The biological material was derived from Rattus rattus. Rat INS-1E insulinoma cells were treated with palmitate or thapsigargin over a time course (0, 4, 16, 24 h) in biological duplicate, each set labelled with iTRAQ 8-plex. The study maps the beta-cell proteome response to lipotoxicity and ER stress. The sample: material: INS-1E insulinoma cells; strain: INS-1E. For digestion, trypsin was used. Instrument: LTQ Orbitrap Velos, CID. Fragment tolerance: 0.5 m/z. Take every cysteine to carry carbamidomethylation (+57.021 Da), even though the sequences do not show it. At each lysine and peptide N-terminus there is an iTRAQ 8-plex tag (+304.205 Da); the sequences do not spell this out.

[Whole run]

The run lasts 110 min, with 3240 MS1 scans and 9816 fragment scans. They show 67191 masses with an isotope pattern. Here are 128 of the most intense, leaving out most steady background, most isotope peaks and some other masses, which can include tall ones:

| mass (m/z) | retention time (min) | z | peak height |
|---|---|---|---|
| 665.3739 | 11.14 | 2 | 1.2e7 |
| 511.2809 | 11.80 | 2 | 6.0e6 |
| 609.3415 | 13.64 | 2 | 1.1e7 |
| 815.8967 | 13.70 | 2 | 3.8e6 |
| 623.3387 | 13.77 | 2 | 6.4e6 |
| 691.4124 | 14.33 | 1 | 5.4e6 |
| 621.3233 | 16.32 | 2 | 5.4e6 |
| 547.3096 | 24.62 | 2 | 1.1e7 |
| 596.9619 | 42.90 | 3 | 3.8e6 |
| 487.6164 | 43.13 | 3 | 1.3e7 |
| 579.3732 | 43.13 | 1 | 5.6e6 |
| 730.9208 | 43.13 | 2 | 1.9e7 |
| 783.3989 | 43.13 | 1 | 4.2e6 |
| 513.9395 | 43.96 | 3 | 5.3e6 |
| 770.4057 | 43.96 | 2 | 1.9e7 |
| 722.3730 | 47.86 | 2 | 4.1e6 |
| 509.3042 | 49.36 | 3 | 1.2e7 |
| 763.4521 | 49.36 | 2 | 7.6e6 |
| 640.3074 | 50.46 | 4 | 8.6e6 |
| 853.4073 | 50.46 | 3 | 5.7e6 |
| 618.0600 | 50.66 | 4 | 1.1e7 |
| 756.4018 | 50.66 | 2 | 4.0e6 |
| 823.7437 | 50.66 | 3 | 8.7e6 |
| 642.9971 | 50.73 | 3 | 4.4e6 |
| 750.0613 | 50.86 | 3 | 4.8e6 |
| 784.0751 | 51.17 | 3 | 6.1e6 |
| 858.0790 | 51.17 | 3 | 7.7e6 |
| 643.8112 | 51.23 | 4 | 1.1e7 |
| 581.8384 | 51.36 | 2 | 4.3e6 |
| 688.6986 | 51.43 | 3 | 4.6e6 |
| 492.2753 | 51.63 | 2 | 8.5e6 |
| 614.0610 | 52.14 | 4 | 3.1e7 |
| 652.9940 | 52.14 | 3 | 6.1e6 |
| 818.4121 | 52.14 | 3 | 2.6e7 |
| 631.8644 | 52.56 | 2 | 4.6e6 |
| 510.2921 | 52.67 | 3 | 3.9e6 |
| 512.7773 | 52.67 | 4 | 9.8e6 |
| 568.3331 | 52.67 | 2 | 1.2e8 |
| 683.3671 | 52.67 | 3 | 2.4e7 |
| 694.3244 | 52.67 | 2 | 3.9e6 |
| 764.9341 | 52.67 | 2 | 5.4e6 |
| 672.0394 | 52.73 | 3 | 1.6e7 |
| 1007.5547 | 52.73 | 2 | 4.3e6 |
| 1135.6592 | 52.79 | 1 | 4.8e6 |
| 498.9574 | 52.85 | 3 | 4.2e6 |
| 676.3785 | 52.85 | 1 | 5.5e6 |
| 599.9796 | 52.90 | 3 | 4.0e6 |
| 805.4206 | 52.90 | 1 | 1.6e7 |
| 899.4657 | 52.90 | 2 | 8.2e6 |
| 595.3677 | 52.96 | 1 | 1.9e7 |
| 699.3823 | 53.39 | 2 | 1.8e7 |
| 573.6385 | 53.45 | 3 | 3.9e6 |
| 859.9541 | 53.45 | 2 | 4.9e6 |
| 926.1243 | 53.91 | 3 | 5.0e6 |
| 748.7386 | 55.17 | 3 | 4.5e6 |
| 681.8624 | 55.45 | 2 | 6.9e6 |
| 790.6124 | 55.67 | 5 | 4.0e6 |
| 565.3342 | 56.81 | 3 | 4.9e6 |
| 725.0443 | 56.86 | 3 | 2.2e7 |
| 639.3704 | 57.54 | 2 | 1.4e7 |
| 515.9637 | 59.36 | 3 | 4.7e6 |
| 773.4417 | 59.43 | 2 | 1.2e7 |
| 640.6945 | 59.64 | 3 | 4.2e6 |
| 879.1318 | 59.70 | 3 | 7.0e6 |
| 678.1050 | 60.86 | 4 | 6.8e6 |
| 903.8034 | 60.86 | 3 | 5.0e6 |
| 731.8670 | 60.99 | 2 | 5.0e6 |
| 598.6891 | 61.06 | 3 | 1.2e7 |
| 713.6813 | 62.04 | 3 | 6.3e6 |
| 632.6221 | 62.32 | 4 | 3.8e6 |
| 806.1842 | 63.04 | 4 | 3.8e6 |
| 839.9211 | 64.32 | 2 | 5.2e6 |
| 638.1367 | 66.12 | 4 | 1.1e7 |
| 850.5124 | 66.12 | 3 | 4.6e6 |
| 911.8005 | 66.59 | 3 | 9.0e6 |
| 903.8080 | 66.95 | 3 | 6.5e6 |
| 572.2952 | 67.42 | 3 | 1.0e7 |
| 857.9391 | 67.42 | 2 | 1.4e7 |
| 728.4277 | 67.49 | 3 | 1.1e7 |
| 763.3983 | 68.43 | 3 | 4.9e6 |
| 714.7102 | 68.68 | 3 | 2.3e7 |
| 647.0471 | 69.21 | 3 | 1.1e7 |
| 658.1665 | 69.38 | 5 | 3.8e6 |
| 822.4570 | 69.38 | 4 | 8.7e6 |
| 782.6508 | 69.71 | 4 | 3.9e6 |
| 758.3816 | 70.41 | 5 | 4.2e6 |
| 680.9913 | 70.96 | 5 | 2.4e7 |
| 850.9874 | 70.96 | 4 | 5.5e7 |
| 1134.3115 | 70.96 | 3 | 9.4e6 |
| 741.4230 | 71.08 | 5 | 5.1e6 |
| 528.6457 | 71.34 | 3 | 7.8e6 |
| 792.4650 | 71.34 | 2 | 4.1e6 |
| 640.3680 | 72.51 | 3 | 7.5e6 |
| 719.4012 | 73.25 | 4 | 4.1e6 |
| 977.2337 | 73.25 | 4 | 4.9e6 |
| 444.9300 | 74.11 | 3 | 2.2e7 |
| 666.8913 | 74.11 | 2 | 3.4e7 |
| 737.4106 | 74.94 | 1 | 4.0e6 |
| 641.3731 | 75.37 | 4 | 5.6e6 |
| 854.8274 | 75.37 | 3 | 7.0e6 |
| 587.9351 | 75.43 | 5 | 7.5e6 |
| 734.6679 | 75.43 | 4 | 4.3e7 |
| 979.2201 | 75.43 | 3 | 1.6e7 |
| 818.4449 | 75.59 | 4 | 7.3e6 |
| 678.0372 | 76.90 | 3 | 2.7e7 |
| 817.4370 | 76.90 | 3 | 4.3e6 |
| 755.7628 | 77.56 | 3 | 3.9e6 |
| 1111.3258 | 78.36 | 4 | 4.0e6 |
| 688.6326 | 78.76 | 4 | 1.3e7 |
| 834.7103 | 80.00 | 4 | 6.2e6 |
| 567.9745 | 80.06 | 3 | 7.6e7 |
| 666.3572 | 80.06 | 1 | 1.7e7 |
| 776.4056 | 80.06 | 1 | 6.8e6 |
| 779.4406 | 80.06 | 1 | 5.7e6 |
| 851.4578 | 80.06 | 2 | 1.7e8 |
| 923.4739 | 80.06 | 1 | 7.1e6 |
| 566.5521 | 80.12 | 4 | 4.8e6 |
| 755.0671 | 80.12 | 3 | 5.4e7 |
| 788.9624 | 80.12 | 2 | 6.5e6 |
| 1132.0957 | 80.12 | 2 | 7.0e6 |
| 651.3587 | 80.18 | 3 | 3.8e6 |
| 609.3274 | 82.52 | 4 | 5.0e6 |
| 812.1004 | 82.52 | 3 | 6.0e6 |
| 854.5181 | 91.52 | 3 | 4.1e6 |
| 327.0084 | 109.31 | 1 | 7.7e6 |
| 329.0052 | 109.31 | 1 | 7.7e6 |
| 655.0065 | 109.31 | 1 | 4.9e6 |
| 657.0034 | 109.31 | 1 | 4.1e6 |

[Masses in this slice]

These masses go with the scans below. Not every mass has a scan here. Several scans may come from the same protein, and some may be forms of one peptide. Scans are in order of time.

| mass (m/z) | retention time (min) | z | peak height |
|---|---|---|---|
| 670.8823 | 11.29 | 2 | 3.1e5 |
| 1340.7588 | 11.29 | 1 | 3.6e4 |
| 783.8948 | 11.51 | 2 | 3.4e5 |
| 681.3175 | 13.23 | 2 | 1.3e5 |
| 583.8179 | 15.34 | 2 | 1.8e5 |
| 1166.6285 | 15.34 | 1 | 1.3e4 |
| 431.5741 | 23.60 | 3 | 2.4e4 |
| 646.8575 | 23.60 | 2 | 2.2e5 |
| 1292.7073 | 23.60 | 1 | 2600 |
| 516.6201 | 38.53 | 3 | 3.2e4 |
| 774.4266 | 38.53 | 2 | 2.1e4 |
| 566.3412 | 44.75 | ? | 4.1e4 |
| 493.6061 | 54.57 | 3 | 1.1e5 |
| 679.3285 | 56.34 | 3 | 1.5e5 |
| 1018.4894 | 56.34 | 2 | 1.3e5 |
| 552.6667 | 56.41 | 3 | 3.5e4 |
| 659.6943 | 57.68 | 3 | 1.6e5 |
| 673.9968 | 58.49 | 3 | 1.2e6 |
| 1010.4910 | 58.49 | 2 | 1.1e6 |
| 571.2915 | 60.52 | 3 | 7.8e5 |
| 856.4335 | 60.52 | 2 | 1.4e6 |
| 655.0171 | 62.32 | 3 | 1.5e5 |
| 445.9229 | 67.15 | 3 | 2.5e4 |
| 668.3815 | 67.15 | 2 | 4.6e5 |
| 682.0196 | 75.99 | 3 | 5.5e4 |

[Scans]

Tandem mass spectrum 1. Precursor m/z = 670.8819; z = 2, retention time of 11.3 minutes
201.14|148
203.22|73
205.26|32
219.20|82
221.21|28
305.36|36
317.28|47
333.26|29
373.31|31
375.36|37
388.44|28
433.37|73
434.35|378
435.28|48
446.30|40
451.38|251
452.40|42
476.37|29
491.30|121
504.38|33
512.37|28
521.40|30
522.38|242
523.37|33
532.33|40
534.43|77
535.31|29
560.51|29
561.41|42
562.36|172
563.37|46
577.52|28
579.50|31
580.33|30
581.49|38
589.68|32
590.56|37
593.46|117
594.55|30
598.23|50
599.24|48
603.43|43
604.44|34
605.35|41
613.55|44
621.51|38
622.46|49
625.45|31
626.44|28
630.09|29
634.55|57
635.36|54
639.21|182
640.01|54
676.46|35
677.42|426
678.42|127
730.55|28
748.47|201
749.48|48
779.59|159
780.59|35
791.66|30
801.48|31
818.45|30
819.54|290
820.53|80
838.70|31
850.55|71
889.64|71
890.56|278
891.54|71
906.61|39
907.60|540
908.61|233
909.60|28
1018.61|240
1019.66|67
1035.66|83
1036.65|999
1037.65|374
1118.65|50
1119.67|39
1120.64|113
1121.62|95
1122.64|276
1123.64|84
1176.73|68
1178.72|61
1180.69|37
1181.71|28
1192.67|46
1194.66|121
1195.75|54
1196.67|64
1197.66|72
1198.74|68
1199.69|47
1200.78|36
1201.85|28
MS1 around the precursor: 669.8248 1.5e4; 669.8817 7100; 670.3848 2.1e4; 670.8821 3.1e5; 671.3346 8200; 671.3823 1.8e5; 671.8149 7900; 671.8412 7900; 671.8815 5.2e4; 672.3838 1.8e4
Peptide matches: {"EGADAAAK": "high"}
Protein: Dynactin subunit 1 (Dctn1, P28023, Rattus norvegicus)
Ions assigned: 451.38 = y(1); 522.38 = y(2); 593.46 = y(3); 779.59 = y(5); 850.55 = y(6); 907.60 = y(7); 434.35 = b(1); 491.30 = b(2); 562.36 = b(3); 677.42 = b(4); 748.47 = b(5); 819.54 = b(6); 890.56 = b(7); 433.37 = y(1)-18; 504.38 = y(2)-18; 889.64 = y(7)-18; 801.48 = b(6)-18; 534.43 = a(3); 435.28 = b(1) isotope; 452.40 = y(1) isotope; 523.37 = y(2) isotope; 563.37 = b(3) isotope; 594.55 = y(3) isotope; 678.42 = b(4) isotope; 749.48 = b(5) isotope; 780.59 = y(5) isotope; 820.53 = b(6) isotope; 891.54 = b(7) isotope; 908.61 = y(7) isotope

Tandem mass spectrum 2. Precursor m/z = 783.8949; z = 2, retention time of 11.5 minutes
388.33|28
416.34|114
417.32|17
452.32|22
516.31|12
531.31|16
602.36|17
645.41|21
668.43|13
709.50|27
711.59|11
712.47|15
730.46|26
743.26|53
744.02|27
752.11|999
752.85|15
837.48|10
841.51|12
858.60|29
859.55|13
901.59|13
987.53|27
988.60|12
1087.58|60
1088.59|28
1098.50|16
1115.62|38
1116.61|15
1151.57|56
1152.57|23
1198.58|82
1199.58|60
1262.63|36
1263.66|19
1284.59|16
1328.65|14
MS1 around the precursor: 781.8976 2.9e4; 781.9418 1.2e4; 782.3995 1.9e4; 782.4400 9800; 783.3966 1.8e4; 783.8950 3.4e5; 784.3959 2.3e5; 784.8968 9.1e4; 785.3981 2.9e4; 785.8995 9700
Peptide matches: {"M[+15.9949]QEQQADLQR": "high"}
Protein: Dynactin subunit 1 (Dctn1, P28023, Rattus norvegicus)
Ions assigned: 416.34 = y(3); 531.31 = y(4); 730.46 = y(6); 858.60 = y(7); 987.53 = y(8); 1115.62 = y(9); 452.32 = b(1); 709.50 = b(3); 837.48 = b(4); 1151.57 = b(7); 712.47 = y(6)-18; 417.32 = y(3) isotope; 859.55 = y(7) isotope; 988.60 = y(8) isotope; 1116.61 = y(9) isotope; 1152.57 = b(7) isotope

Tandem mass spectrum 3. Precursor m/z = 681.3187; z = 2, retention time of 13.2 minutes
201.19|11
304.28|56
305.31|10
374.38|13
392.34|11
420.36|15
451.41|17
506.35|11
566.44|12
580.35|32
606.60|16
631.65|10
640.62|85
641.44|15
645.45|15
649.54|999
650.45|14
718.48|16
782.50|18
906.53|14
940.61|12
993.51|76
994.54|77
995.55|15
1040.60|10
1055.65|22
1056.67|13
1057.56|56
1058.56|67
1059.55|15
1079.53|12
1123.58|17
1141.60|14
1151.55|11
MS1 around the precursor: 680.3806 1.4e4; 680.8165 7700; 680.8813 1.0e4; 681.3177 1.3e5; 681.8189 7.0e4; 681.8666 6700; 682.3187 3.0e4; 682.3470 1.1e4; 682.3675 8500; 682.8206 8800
Peptide matches: {"SNM[+15.9949]EFEER": "fairly high"}
Protein: High mobility group protein 20A (Hmg20a, A0A8I6ATE6, Rattus norvegicus)
Ions assigned: 304.28 = y(2); 580.35 = y(4); 1058.56 = b(6); 1059.55 = b(6) isotope

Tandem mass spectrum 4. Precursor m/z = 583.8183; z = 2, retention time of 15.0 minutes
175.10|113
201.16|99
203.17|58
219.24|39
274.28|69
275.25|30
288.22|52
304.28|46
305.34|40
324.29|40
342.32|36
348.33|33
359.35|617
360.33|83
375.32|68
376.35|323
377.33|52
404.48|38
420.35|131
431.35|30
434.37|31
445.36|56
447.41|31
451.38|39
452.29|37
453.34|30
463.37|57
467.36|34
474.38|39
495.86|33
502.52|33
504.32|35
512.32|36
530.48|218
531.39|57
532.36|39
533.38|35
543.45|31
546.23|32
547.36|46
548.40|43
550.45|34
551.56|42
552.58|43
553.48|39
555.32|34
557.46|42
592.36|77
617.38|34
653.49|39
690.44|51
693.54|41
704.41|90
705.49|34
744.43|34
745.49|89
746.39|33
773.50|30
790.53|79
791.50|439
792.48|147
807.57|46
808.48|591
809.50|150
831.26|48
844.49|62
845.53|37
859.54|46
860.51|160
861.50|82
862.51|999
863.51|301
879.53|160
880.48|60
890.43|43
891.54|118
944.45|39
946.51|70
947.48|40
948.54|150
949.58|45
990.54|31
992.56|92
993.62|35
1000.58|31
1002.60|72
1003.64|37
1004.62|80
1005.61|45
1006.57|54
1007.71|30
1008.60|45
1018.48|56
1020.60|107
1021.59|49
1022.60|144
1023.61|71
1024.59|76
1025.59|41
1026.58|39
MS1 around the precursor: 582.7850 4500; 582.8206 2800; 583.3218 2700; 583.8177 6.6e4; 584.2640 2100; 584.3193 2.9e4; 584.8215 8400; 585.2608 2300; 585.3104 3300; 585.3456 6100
Peptide matches: {"ASETDALR": "high"}
Protein: Eukaryotic translation initiation factor 4 gamma, 3 (Eif4g3, A0A8I6A378, Rattus norvegicus)
Ions assigned: 175.10 = y(1); 359.35 = y(3); 474.38 = y(4); 704.41 = y(6); 791.50 = y(7); 376.35 = b(1); 463.37 = b(2); 592.36 = b(3); 693.54 = b(4); 808.48 = b(5); 879.53 = b(6); 992.56 = b(7); 342.32 = y(3)-17; 557.46 = y(5)-18; 773.50 = y(7)-18; 445.36 = b(2)-18; 790.53 = b(5)-18; 348.33 = a(1); 360.33 = y(3) isotope; 377.33 = b(1) isotope; 705.49 = y(6) isotope; 792.48 = y(7) isotope; 809.50 = b(5) isotope; 880.48 = b(6) isotope; 993.62 = b(7) isotope

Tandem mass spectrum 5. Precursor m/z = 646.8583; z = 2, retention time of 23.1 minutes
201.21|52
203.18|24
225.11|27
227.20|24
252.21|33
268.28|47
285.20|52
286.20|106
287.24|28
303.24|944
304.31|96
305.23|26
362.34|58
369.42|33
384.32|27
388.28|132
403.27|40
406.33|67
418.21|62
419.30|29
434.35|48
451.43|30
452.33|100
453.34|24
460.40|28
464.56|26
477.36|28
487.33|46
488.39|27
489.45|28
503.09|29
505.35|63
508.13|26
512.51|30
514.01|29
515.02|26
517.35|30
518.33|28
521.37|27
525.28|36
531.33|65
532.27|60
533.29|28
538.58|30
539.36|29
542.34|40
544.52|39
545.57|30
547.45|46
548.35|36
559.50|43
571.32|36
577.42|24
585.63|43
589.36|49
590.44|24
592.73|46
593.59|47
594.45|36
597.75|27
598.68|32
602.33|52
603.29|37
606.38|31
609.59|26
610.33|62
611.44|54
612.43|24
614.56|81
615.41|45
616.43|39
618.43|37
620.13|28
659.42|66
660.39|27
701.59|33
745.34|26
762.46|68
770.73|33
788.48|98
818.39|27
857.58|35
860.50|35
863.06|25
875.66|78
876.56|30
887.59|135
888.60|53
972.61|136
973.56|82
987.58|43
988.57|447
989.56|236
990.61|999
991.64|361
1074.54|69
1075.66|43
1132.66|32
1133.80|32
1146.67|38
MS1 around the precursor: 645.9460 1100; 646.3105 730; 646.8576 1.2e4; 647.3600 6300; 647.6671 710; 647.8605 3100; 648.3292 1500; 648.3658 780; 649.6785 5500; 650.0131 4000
Peptide matches: {"TVEQLDQR": "high"}
Protein: Probable ATP-dependent RNA helicase DDX49 (rCG_38846, A6KA65, Rattus norvegicus)
Ions assigned: 303.24 = y(2); 418.21 = y(3); 531.33 = y(4); 659.42 = y(5); 788.48 = y(6); 887.59 = y(7); 406.33 = b(1); 505.35 = b(2); 762.46 = b(4); 875.66 = b(5); 990.61 = b(6); 285.20 = y(2)-18; 286.20 = y(2)-17; 487.33 = b(2)-18; 857.58 = b(5)-18; 972.61 = b(6)-18; 477.36 = a(2); 606.38 = a(3); 660.39 = y(5) isotope; 876.56 = b(5) isotope; 888.60 = y(7) isotope; 991.64 = b(6) isotope

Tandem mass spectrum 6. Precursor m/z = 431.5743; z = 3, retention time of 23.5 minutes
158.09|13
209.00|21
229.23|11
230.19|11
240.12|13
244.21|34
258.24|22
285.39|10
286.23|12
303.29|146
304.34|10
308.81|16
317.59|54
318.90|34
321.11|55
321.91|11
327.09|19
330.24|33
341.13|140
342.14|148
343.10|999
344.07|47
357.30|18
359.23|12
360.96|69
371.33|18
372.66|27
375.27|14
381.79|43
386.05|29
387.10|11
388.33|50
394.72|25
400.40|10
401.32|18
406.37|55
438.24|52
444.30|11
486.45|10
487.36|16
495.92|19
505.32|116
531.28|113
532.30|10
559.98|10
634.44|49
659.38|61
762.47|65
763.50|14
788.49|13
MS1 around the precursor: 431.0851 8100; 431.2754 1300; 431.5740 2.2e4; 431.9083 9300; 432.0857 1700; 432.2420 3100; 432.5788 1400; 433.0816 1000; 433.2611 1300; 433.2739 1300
The same neutral mass as scan 5, at another charge and at about the same time. Recurring here: scan 5's b(1), b(2), b(4), y(2), y(4) and y(5).
Peptide matches: {"TVEQLDQR": "high"}
Protein: Probable ATP-dependent RNA helicase DDX49 (rCG_38846, A6KA65, Rattus norvegicus)
Ions assigned: 303.29 = y(2); 531.28 = y(4); 659.38 = y(5); 330.24 = y(5)^2+; 394.72 = y(6)^2+; 406.37 = b(1); 505.32 = b(2); 634.44 = b(3); 762.47 = b(4); 381.79 = b(4)^2+; 438.24 = b(5)^2+; 532.30 = y(4) isotope; 763.50 = b(4) isotope

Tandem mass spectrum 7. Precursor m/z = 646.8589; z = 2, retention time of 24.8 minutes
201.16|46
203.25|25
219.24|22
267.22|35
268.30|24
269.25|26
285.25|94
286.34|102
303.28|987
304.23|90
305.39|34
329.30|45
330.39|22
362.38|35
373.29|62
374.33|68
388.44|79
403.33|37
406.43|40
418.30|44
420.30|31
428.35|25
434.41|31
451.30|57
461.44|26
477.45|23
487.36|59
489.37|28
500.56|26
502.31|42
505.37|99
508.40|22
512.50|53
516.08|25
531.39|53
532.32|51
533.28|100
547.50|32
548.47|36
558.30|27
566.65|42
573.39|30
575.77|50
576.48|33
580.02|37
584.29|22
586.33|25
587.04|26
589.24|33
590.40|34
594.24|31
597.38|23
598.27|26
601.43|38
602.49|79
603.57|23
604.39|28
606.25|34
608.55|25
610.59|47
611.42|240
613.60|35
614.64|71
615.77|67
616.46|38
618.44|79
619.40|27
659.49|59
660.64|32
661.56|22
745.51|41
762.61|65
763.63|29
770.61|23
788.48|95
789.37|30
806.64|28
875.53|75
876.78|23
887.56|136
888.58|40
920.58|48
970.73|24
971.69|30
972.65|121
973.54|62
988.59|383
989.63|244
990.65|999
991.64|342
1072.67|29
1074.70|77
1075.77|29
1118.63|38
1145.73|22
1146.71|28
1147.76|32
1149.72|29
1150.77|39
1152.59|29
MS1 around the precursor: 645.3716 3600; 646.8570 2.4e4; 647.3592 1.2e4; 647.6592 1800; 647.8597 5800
Same precursor as scan 5, but 2 min later. Shared peaks include scan 5's b(5), b(6), y(2), y(3), y(4), y(5), y(6) and y(7).
Peptide matches: {"TVEQLDQR": "high"}
Protein: Probable ATP-dependent RNA helicase DDX49 (rCG_38846, A6KA65, Rattus norvegicus)
Ions assigned: 303.28 = y(2); 418.30 = y(3); 531.39 = y(4); 659.49 = y(5); 788.48 = y(6); 887.56 = y(7); 406.43 = b(1); 505.37 = b(2); 762.61 = b(4); 875.53 = b(5); 990.65 = b(6); 1118.63 = b(7); 285.25 = y(2)-18; 286.34 = y(2)-17; 487.36 = b(2)-18; 616.46 = b(3)-18; 745.51 = b(4)-17; 972.65 = b(6)-18; 477.45 = a(2); 660.64 = y(5) isotope; 763.63 = b(4) isotope; 789.37 = y(6) isotope; 888.58 = y(7) isotope; 991.64 = b(6) isotope

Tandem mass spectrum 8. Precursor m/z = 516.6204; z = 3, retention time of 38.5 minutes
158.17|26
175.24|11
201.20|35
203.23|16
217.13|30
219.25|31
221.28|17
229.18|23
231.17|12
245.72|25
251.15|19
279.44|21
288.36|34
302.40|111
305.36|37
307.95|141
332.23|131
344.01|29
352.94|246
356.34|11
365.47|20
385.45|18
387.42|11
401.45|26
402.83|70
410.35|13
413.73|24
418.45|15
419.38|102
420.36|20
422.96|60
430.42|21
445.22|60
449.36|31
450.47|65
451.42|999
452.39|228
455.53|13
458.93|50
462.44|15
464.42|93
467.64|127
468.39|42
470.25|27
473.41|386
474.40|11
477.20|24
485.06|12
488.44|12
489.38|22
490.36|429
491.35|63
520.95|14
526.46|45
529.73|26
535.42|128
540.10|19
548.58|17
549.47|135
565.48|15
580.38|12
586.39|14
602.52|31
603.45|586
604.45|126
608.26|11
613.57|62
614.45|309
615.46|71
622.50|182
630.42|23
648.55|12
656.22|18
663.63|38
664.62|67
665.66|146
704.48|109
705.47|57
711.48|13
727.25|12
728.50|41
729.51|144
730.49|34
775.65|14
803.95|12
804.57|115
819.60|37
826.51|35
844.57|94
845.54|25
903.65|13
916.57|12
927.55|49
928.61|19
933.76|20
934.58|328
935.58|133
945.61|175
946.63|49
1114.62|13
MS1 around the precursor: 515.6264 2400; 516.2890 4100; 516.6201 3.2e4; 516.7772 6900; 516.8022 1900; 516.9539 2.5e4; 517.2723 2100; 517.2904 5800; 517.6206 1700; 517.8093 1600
Peptide matches: {"NAITDDYK": "high"}
Protein: non-specific serine/threonine protein kinase (Mapkapk2, Q80ZF4, Rattus norvegicus)
Ions assigned: 451.42 = y(1); 614.45 = y(2); 307.95 = y(2)^2+; 729.51 = y(3); 844.57 = y(4); 422.96 = y(4)^2+; 945.61 = y(5); 473.41 = y(5)^2+; 419.38 = b(1); 490.36 = b(2); 603.45 = b(3); 302.40 = b(3)^2+; 704.48 = b(4); 352.94 = b(4)^2+; 819.60 = b(5); 934.58 = b(6); 467.64 = b(6)^2+; 549.47 = b(7)^2+; 826.51 = y(4)-18; 927.55 = y(5)-18; 464.42 = y(5)-18^2+; 420.36 = b(1) isotope; 452.39 = y(1) isotope; 491.35 = b(2) isotope; 604.45 = b(3) isotope; 615.46 = y(2) isotope; 705.47 = b(4) isotope; 730.49 = y(3) isotope; 845.54 = y(4) isotope; 928.61 = y(5)-18 isotope; 935.58 = b(6) isotope; 946.63 = y(5) isotope

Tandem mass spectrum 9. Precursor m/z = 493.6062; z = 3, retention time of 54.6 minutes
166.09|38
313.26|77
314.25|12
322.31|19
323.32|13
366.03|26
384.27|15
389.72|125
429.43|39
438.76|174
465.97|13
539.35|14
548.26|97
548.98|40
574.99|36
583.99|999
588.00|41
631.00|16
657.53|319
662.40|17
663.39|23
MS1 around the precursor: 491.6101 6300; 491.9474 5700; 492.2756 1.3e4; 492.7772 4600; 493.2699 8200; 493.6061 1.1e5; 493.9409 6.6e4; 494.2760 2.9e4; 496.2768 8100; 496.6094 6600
Peptide matches: none found

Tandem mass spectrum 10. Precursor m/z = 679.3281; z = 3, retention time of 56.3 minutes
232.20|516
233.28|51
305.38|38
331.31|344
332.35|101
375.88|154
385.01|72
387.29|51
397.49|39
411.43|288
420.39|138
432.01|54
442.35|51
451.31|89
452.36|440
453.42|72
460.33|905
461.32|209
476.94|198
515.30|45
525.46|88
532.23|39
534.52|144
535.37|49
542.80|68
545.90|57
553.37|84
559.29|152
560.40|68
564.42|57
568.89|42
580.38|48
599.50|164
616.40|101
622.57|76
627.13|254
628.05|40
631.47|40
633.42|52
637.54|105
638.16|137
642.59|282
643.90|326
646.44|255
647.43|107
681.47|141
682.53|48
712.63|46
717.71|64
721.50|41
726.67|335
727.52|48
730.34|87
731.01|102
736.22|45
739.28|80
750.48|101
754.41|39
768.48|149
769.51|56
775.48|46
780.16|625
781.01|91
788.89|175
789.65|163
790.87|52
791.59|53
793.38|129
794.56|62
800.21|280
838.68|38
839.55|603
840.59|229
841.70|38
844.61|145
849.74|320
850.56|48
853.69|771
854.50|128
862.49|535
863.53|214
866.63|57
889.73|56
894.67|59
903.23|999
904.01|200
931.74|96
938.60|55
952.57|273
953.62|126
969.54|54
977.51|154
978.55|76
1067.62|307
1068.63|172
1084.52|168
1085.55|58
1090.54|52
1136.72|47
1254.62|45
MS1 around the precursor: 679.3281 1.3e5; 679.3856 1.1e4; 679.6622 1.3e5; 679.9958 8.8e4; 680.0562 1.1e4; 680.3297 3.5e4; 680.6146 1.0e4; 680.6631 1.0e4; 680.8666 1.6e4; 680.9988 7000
Peptide matches: {"FTQSALDCM[+31.9898]SVEVGR": "fairly high"}
Protein: Dynactin subunit 1 (Dctn1, P28023, Rattus norvegicus)
Ions assigned: 232.20 = y(2); 331.31 = y(3); 460.33 = y(4); 559.29 = y(5); 646.44 = y(6); 969.54 = y(8); 1084.52 = y(9); 542.80 = y(9)^2+; 599.50 = y(10)^2+; 452.36 = b(1); 553.37 = b(2); 681.47 = b(3); 768.48 = b(4); 839.55 = b(5); 952.57 = b(6); 1067.62 = b(7); 534.52 = b(7)^2+; 788.89 = b(11)^2+; 853.69 = b(12)^2+; 903.23 = b(13)^2+; 931.74 = b(14)^2+; 442.35 = y(4)-18; 750.48 = b(4)-18; 780.16 = b(11)-18^2+; 844.61 = b(12)-18^2+; 525.46 = b(7)-18^2+ or a(2); 453.42 = b(1) isotope; 461.32 = y(4) isotope; 560.40 = y(5) isotope; 647.43 = y(6) isotope; 682.53 = b(3) isotope; 769.51 = b(4) isotope; 840.59 = b(5) isotope; 953.62 = b(6) isotope; 1068.63 = b(7) isotope; 1085.55 = y(9) isotope

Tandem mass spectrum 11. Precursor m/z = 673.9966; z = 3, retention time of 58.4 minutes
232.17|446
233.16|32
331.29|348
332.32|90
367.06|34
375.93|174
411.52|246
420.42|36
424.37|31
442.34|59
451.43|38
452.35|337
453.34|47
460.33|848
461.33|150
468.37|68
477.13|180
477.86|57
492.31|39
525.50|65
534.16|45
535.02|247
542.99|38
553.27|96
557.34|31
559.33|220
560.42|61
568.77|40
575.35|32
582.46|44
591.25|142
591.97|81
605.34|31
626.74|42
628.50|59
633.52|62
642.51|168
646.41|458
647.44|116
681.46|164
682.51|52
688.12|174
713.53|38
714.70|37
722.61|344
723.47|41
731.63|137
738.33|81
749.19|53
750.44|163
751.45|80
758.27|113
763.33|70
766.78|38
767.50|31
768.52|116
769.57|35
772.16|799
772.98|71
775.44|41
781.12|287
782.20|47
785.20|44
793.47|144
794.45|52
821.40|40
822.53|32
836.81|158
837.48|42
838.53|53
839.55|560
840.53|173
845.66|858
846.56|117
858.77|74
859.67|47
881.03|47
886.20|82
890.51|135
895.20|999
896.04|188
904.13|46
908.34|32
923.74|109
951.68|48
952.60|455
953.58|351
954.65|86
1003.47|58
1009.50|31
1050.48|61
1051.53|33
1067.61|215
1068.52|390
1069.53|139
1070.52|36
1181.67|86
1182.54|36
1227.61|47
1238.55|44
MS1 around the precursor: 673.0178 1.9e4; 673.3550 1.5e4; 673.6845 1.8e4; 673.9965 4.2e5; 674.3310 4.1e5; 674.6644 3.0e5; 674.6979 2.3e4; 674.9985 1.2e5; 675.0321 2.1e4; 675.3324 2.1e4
Compared with scan 10, this peptide measures about 15.99 Da lighter. Recurring here: scan 10's b(5), b(6), b(7), y(2), y(3), y(4), y(5) and y(6). Shifted by that mass, divided by the ion's charge: scan 10's b(11)^2+ to 781.12, b(12)^2+ to 845.66, b(13)^2+ to 895.20, b(14)^2+ to 923.74, y(9) to 1068.52.
Peptide matches: {"FTQSALDCM[+15.9949]SVEVGR": "high"}
Protein: Dynactin subunit 1 (Dctn1, P28023, Rattus norvegicus)
Ions assigned: 232.17 = y(2); 331.29 = y(3); 460.33 = y(4); 559.33 = y(5); 646.41 = y(6); 793.47 = y(7); 1068.52 = y(9); 535.02 = y(9)^2+; 1181.67 = y(10); 591.25 = y(10)^2+; 452.35 = b(1); 553.27 = b(2); 681.46 = b(3); 768.52 = b(4); 839.55 = b(5); 952.60 = b(6); 1067.61 = b(7); 1227.61 = b(8); 688.12 = b(9)^2+; 731.63 = b(10)^2+; 781.12 = b(11)^2+; 845.66 = b(12)^2+; 895.20 = b(13)^2+; 923.74 = b(14)^2+; 442.34 = y(4)-18; 628.50 = y(6)-18; 750.44 = b(4)-18; 722.61 = b(10)-18^2+; 772.16 = b(11)-18^2+; 886.20 = b(13)-18^2+; 424.37 = a(1); 477.13 = y(8)^2+ or b(6)^2+; 453.34 = b(1) isotope; 461.33 = y(4) isotope; 560.42 = y(5) isotope; 647.44 = y(6) isotope; 682.51 = b(3) isotope; 769.57 = b(4) isotope; 794.45 = y(7) isotope; 840.53 = b(5) isotope; 1069.53 = y(9) isotope; 1182.54 = y(10) isotope

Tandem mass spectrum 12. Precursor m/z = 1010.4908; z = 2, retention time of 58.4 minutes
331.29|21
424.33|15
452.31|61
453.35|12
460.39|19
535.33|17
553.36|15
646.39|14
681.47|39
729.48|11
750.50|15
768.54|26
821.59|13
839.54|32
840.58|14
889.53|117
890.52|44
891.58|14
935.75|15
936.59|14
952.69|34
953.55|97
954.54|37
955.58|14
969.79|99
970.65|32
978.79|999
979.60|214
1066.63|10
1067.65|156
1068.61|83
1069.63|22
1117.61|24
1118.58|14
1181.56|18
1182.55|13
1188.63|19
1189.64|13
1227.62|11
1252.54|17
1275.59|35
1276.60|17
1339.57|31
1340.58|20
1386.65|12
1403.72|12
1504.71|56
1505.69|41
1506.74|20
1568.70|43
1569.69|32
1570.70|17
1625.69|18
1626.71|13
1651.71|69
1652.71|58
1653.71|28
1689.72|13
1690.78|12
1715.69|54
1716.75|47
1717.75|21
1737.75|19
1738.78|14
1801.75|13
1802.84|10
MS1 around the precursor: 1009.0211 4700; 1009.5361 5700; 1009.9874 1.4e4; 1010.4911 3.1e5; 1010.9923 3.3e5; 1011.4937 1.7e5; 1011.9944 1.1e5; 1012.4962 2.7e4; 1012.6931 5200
The same neutral mass as scan 11, in a different charge state and at about the same time. Shared peaks include scan 11's b(1), b(3), b(4), b(5), b(6), b(7) and y(3).
Peptide matches: {"FTQSALDCM[+15.9949]SVEVGR": "high"}
Protein: Dynactin subunit 1 (Dctn1, P28023, Rattus norvegicus)
Ions assigned: 331.29 = y(3); 953.55 = y(8); 1339.57 = y(12); 1568.70 = y(14); 452.31 = b(1); 681.47 = b(3); 768.54 = b(4); 839.54 = b(5); 952.69 = b(6); 1067.65 = b(7); 453.35 = b(1) isotope; 840.58 = b(5) isotope; 954.54 = y(8) isotope; 1340.58 = y(12) isotope; 1569.69 = y(14) isotope

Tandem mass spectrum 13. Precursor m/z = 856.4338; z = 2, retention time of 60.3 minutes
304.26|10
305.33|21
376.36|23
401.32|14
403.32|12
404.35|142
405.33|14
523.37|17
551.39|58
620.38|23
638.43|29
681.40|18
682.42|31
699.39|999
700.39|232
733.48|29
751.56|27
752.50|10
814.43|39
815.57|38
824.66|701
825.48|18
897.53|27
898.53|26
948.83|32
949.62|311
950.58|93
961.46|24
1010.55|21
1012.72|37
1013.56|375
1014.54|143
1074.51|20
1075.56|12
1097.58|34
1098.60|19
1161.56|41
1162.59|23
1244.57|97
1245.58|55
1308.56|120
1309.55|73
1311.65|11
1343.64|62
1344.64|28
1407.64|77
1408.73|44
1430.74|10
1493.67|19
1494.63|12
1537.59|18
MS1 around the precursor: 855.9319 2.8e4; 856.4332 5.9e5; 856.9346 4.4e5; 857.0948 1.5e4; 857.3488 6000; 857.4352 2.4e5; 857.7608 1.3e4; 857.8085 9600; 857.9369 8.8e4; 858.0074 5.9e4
Peptide matches: {"VFSLM[+15.9949]DPNSPER": "high"}
Protein: Sad1 and UNC84 domain containing 1 (Get4, A0A8I6A965, Rattus norvegicus)
Ions assigned: 304.26 = y(2); 401.32 = y(3); 699.39 = y(6); 814.43 = y(7); 961.46 = y(8); 1161.56 = y(10); 1308.56 = y(11); 404.35 = b(1); 551.39 = b(2); 638.43 = b(3); 751.56 = b(4); 898.53 = b(5); 1013.56 = b(6); 1311.65 = b(9); 1408.73 = b(10); 681.40 = y(6)-18; 682.42 = y(6)-17; 620.38 = b(3)-18; 733.48 = b(4)-18; 376.36 = a(1); 523.37 = a(2); 405.33 = b(1) isotope; 700.39 = y(6) isotope; 752.50 = b(4) isotope; 1014.54 = b(6) isotope; 1162.59 = y(10) isotope; 1309.55 = y(11) isotope

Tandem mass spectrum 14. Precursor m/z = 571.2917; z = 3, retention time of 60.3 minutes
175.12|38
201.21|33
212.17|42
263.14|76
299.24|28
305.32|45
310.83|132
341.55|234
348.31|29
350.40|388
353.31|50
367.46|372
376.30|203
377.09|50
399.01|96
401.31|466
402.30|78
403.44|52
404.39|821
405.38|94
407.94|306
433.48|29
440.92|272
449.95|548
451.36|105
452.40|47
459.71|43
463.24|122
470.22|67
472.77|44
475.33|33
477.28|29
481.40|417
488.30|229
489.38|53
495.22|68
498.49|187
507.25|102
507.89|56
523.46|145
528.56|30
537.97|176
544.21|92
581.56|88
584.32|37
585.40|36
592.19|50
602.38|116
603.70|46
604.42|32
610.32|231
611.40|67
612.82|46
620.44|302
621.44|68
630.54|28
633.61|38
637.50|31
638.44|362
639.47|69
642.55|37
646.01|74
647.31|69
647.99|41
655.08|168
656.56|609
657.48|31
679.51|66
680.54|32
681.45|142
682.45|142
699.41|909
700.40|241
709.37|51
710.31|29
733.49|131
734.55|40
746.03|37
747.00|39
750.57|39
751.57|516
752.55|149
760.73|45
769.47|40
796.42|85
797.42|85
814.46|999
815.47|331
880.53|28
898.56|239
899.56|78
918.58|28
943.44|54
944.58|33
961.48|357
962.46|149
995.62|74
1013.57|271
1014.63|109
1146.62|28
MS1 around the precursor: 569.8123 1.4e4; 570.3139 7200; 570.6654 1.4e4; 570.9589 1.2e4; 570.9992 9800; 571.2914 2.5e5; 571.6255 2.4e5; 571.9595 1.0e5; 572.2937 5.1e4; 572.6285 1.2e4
The same neutral mass as scan 13, at another charge and at about the same time. The peaks in common include that scan's b(3), b(4), b(5), b(6), y(3), y(6), y(7) and y(8).
Peptide matches: {"VFSLM[+15.9949]DPNSPER": "high"}
Protein: Sad1 and UNC84 domain containing 1 (Get4, A0A8I6A965, Rattus norvegicus)
Ions assigned: 175.12 = y(1); 401.31 = y(3); 201.21 = y(3)^2+; 488.30 = y(4); 602.38 = y(5); 699.41 = y(6); 350.40 = y(6)^2+; 814.46 = y(7); 407.94 = y(7)^2+; 961.48 = y(8); 481.40 = y(8)^2+; 537.97 = y(9)^2+; 581.56 = y(10)^2+; 655.08 = y(11)^2+; 404.39 = b(1); 638.44 = b(3); 751.57 = b(4); 898.56 = b(5); 449.95 = b(5)^2+; 1013.57 = b(6); 507.25 = b(6)^2+; 656.56 = b(9)^2+; 769.47 = b(11)^2+; 584.32 = y(5)-18; 796.42 = y(7)-18; 797.42 = y(7)-17; 620.44 = b(3)-18; 733.49 = b(4)-18; 880.53 = b(5)-18; 995.62 = b(6)-18; 498.49 = b(6)-18^2+; 523.46 = a(2); 376.30 = a(1) or b(4)^2+; 402.30 = y(3) isotope; 405.38 = b(1) isotope; 489.38 = y(4) isotope; 621.44 = b(3)-18 isotope; 639.47 = b(3) isotope; 700.40 = y(6) isotope; 734.55 = b(4)-18 isotope; 752.55 = b(4) isotope; 815.47 = y(7) isotope; 899.56 = b(5) isotope; 962.46 = y(8) isotope; 1014.63 = b(6) isotope

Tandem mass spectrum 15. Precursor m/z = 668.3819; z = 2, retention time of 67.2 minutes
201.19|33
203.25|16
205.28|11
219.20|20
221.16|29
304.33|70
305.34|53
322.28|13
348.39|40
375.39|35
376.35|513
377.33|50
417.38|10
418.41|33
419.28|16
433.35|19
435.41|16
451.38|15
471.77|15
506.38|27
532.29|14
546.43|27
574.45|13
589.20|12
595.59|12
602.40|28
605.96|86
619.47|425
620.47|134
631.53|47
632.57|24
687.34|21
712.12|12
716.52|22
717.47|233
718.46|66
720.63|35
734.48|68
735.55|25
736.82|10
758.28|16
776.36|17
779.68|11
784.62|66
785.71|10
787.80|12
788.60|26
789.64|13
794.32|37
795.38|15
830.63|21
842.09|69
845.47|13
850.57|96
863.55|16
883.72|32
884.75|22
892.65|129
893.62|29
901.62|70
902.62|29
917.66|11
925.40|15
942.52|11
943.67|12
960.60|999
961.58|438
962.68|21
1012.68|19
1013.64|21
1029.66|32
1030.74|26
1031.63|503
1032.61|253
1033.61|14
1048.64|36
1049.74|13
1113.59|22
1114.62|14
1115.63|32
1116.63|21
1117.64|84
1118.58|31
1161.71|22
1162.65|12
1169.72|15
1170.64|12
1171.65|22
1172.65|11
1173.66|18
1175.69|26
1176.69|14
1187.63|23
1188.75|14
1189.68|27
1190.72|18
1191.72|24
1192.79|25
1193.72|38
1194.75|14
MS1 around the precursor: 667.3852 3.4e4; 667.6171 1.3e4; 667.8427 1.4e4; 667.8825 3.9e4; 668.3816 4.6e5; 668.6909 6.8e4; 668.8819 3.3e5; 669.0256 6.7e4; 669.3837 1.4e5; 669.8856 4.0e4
Peptide matches: {"APEDLAFLR": "high"}
Protein: Mannosyl-oligosaccharide glucosidase (Mogs, O88941, Rattus norvegicus)
Ions assigned: 506.38 = y(4); 619.47 = y(5); 734.48 = y(6); 960.60 = y(8); 376.35 = b(1); 717.47 = b(4); 830.63 = b(5); 901.62 = b(6); 1048.64 = b(7); 1161.71 = b(8); 418.41 = y(3)-17; 716.52 = y(6)-18; 348.39 = a(1); 377.33 = b(1) isotope; 620.47 = y(5) isotope; 718.46 = b(4) isotope; 735.55 = y(6) isotope; 902.62 = b(6) isotope; 961.58 = y(8) isotope; 1049.74 = b(7) isotope; 1162.65 = b(8) isotope

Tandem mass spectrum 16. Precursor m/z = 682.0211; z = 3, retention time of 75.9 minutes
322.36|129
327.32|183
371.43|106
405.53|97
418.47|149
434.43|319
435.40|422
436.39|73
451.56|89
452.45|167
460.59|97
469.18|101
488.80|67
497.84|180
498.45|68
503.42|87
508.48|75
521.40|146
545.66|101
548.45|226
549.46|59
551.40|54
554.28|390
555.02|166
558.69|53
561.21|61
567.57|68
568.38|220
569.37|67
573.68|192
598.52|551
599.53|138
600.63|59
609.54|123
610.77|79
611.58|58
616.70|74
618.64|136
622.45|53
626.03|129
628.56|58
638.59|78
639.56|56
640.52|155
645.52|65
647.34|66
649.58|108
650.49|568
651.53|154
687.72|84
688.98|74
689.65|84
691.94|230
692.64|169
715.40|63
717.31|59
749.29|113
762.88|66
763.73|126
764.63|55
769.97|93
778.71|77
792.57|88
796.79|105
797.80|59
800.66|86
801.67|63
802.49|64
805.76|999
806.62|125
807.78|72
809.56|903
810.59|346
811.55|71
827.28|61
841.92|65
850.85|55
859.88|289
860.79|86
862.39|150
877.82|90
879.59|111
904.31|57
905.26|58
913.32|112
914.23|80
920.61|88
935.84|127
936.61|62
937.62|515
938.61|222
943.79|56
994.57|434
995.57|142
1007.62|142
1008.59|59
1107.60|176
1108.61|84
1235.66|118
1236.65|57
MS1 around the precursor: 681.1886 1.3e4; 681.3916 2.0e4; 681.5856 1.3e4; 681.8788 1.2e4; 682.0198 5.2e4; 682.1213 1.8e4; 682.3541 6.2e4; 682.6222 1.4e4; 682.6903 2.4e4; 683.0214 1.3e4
Peptide matches: {"ESFPNDLQFNILM[+15.9949]R": "high"}
Protein: CLIP-associating protein 2 (Clasp2, Q99JD4, Rattus norvegicus)
Ions assigned: 322.36 = y(2); 435.40 = y(3); 548.45 = y(4); 809.56 = y(6); 405.53 = y(6)^2+; 937.62 = y(7); 688.98 = y(11)^2+; 434.43 = b(1); 521.40 = b(2); 879.59 = b(5); 994.57 = b(6); 1107.60 = b(7); 554.28 = b(7)^2+; 1235.66 = b(8); 618.64 = b(8)^2+; 691.94 = b(9)^2+; 749.29 = b(10)^2+; 805.76 = b(11)^2+; 935.84 = b(13)^2+; 920.61 = y(7)-17; 503.42 = b(2)-18; 650.49 = b(3)-18; 609.54 = b(8)-18^2+; 640.52 = a(3) or y(10)^2+; 436.39 = y(3) isotope; 549.46 = y(4) isotope; 651.53 = b(3)-18 isotope; 810.59 = y(6) isotope; 938.61 = y(7) isotope; 995.57 = b(6) isotope; 1108.61 = b(7) isotope; 1236.65 = b(8) isotope

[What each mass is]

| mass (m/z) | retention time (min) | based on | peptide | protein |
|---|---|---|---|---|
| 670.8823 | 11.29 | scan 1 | EGADAAAK | Dctn1 |
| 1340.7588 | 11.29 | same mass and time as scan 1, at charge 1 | EGADAAAK | Dctn1 |
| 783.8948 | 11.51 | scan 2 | M[+15.9949]QEQQADLQR | Dctn1 |
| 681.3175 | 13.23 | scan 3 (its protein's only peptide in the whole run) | SNM[+15.9949]EFEER | Hmg20a (rests on one peptide) |
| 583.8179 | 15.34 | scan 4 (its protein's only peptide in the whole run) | ASETDALR | Eif4g3 (rests on one peptide) |
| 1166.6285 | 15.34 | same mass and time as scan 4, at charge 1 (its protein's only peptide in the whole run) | ASETDALR | Eif4g3 (rests on one peptide) |
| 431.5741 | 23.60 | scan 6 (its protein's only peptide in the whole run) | TVEQLDQR | Probable ATP-dependent RNA helicase DDX49 (A6KA65) (rests on one peptide) |
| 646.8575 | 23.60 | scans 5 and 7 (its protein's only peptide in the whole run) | TVEQLDQR | Probable ATP-dependent RNA helicase DDX49 (A6KA65) (rests on one peptide) |
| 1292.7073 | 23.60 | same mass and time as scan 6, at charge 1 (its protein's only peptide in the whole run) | TVEQLDQR | Probable ATP-dependent RNA helicase DDX49 (A6KA65) (rests on one peptide) |
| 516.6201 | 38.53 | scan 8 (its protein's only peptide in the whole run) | NAITDDYK | Mapkapk2 (rests on one peptide) |
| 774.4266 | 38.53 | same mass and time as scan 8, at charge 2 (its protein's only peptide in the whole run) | NAITDDYK | Mapkapk2 (rests on one peptide) |
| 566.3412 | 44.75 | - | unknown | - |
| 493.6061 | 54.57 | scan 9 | unknown | - |
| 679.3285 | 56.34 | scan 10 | FTQSALDCM[+31.9898]SVEVGR | Dctn1 |
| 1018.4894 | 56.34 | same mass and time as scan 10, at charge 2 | FTQSALDCM[+31.9898]SVEVGR | Dctn1 |
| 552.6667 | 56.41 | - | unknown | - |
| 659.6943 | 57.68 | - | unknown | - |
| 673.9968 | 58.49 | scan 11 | FTQSALDCM[+15.9949]SVEVGR | Dctn1 |
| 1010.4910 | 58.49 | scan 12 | FTQSALDCM[+15.9949]SVEVGR | Dctn1 |
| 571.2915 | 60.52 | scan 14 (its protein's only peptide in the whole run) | VFSLM[+15.9949]DPNSPER | Get4 (rests on one peptide) |
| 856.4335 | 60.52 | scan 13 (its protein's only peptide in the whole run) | VFSLM[+15.9949]DPNSPER | Get4 (rests on one peptide) |
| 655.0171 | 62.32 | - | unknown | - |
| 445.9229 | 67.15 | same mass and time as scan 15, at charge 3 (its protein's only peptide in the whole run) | APEDLAFLR | Mogs (rests on one peptide) |
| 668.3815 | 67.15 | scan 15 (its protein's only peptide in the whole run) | APEDLAFLR | Mogs (rests on one peptide) |
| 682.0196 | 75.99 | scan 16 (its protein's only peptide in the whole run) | ESFPNDLQFNILM[+15.9949]R | Clasp2 (rests on one peptide) |

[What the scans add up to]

- Scans 1, 2, 10, 11 and 12: 3 peptides of Dynactin subunit 1 (Dctn1, P28023, Rattus norvegicus). These scans cover residues 120-127, 265-274 and 751-765 of its 1280 residues.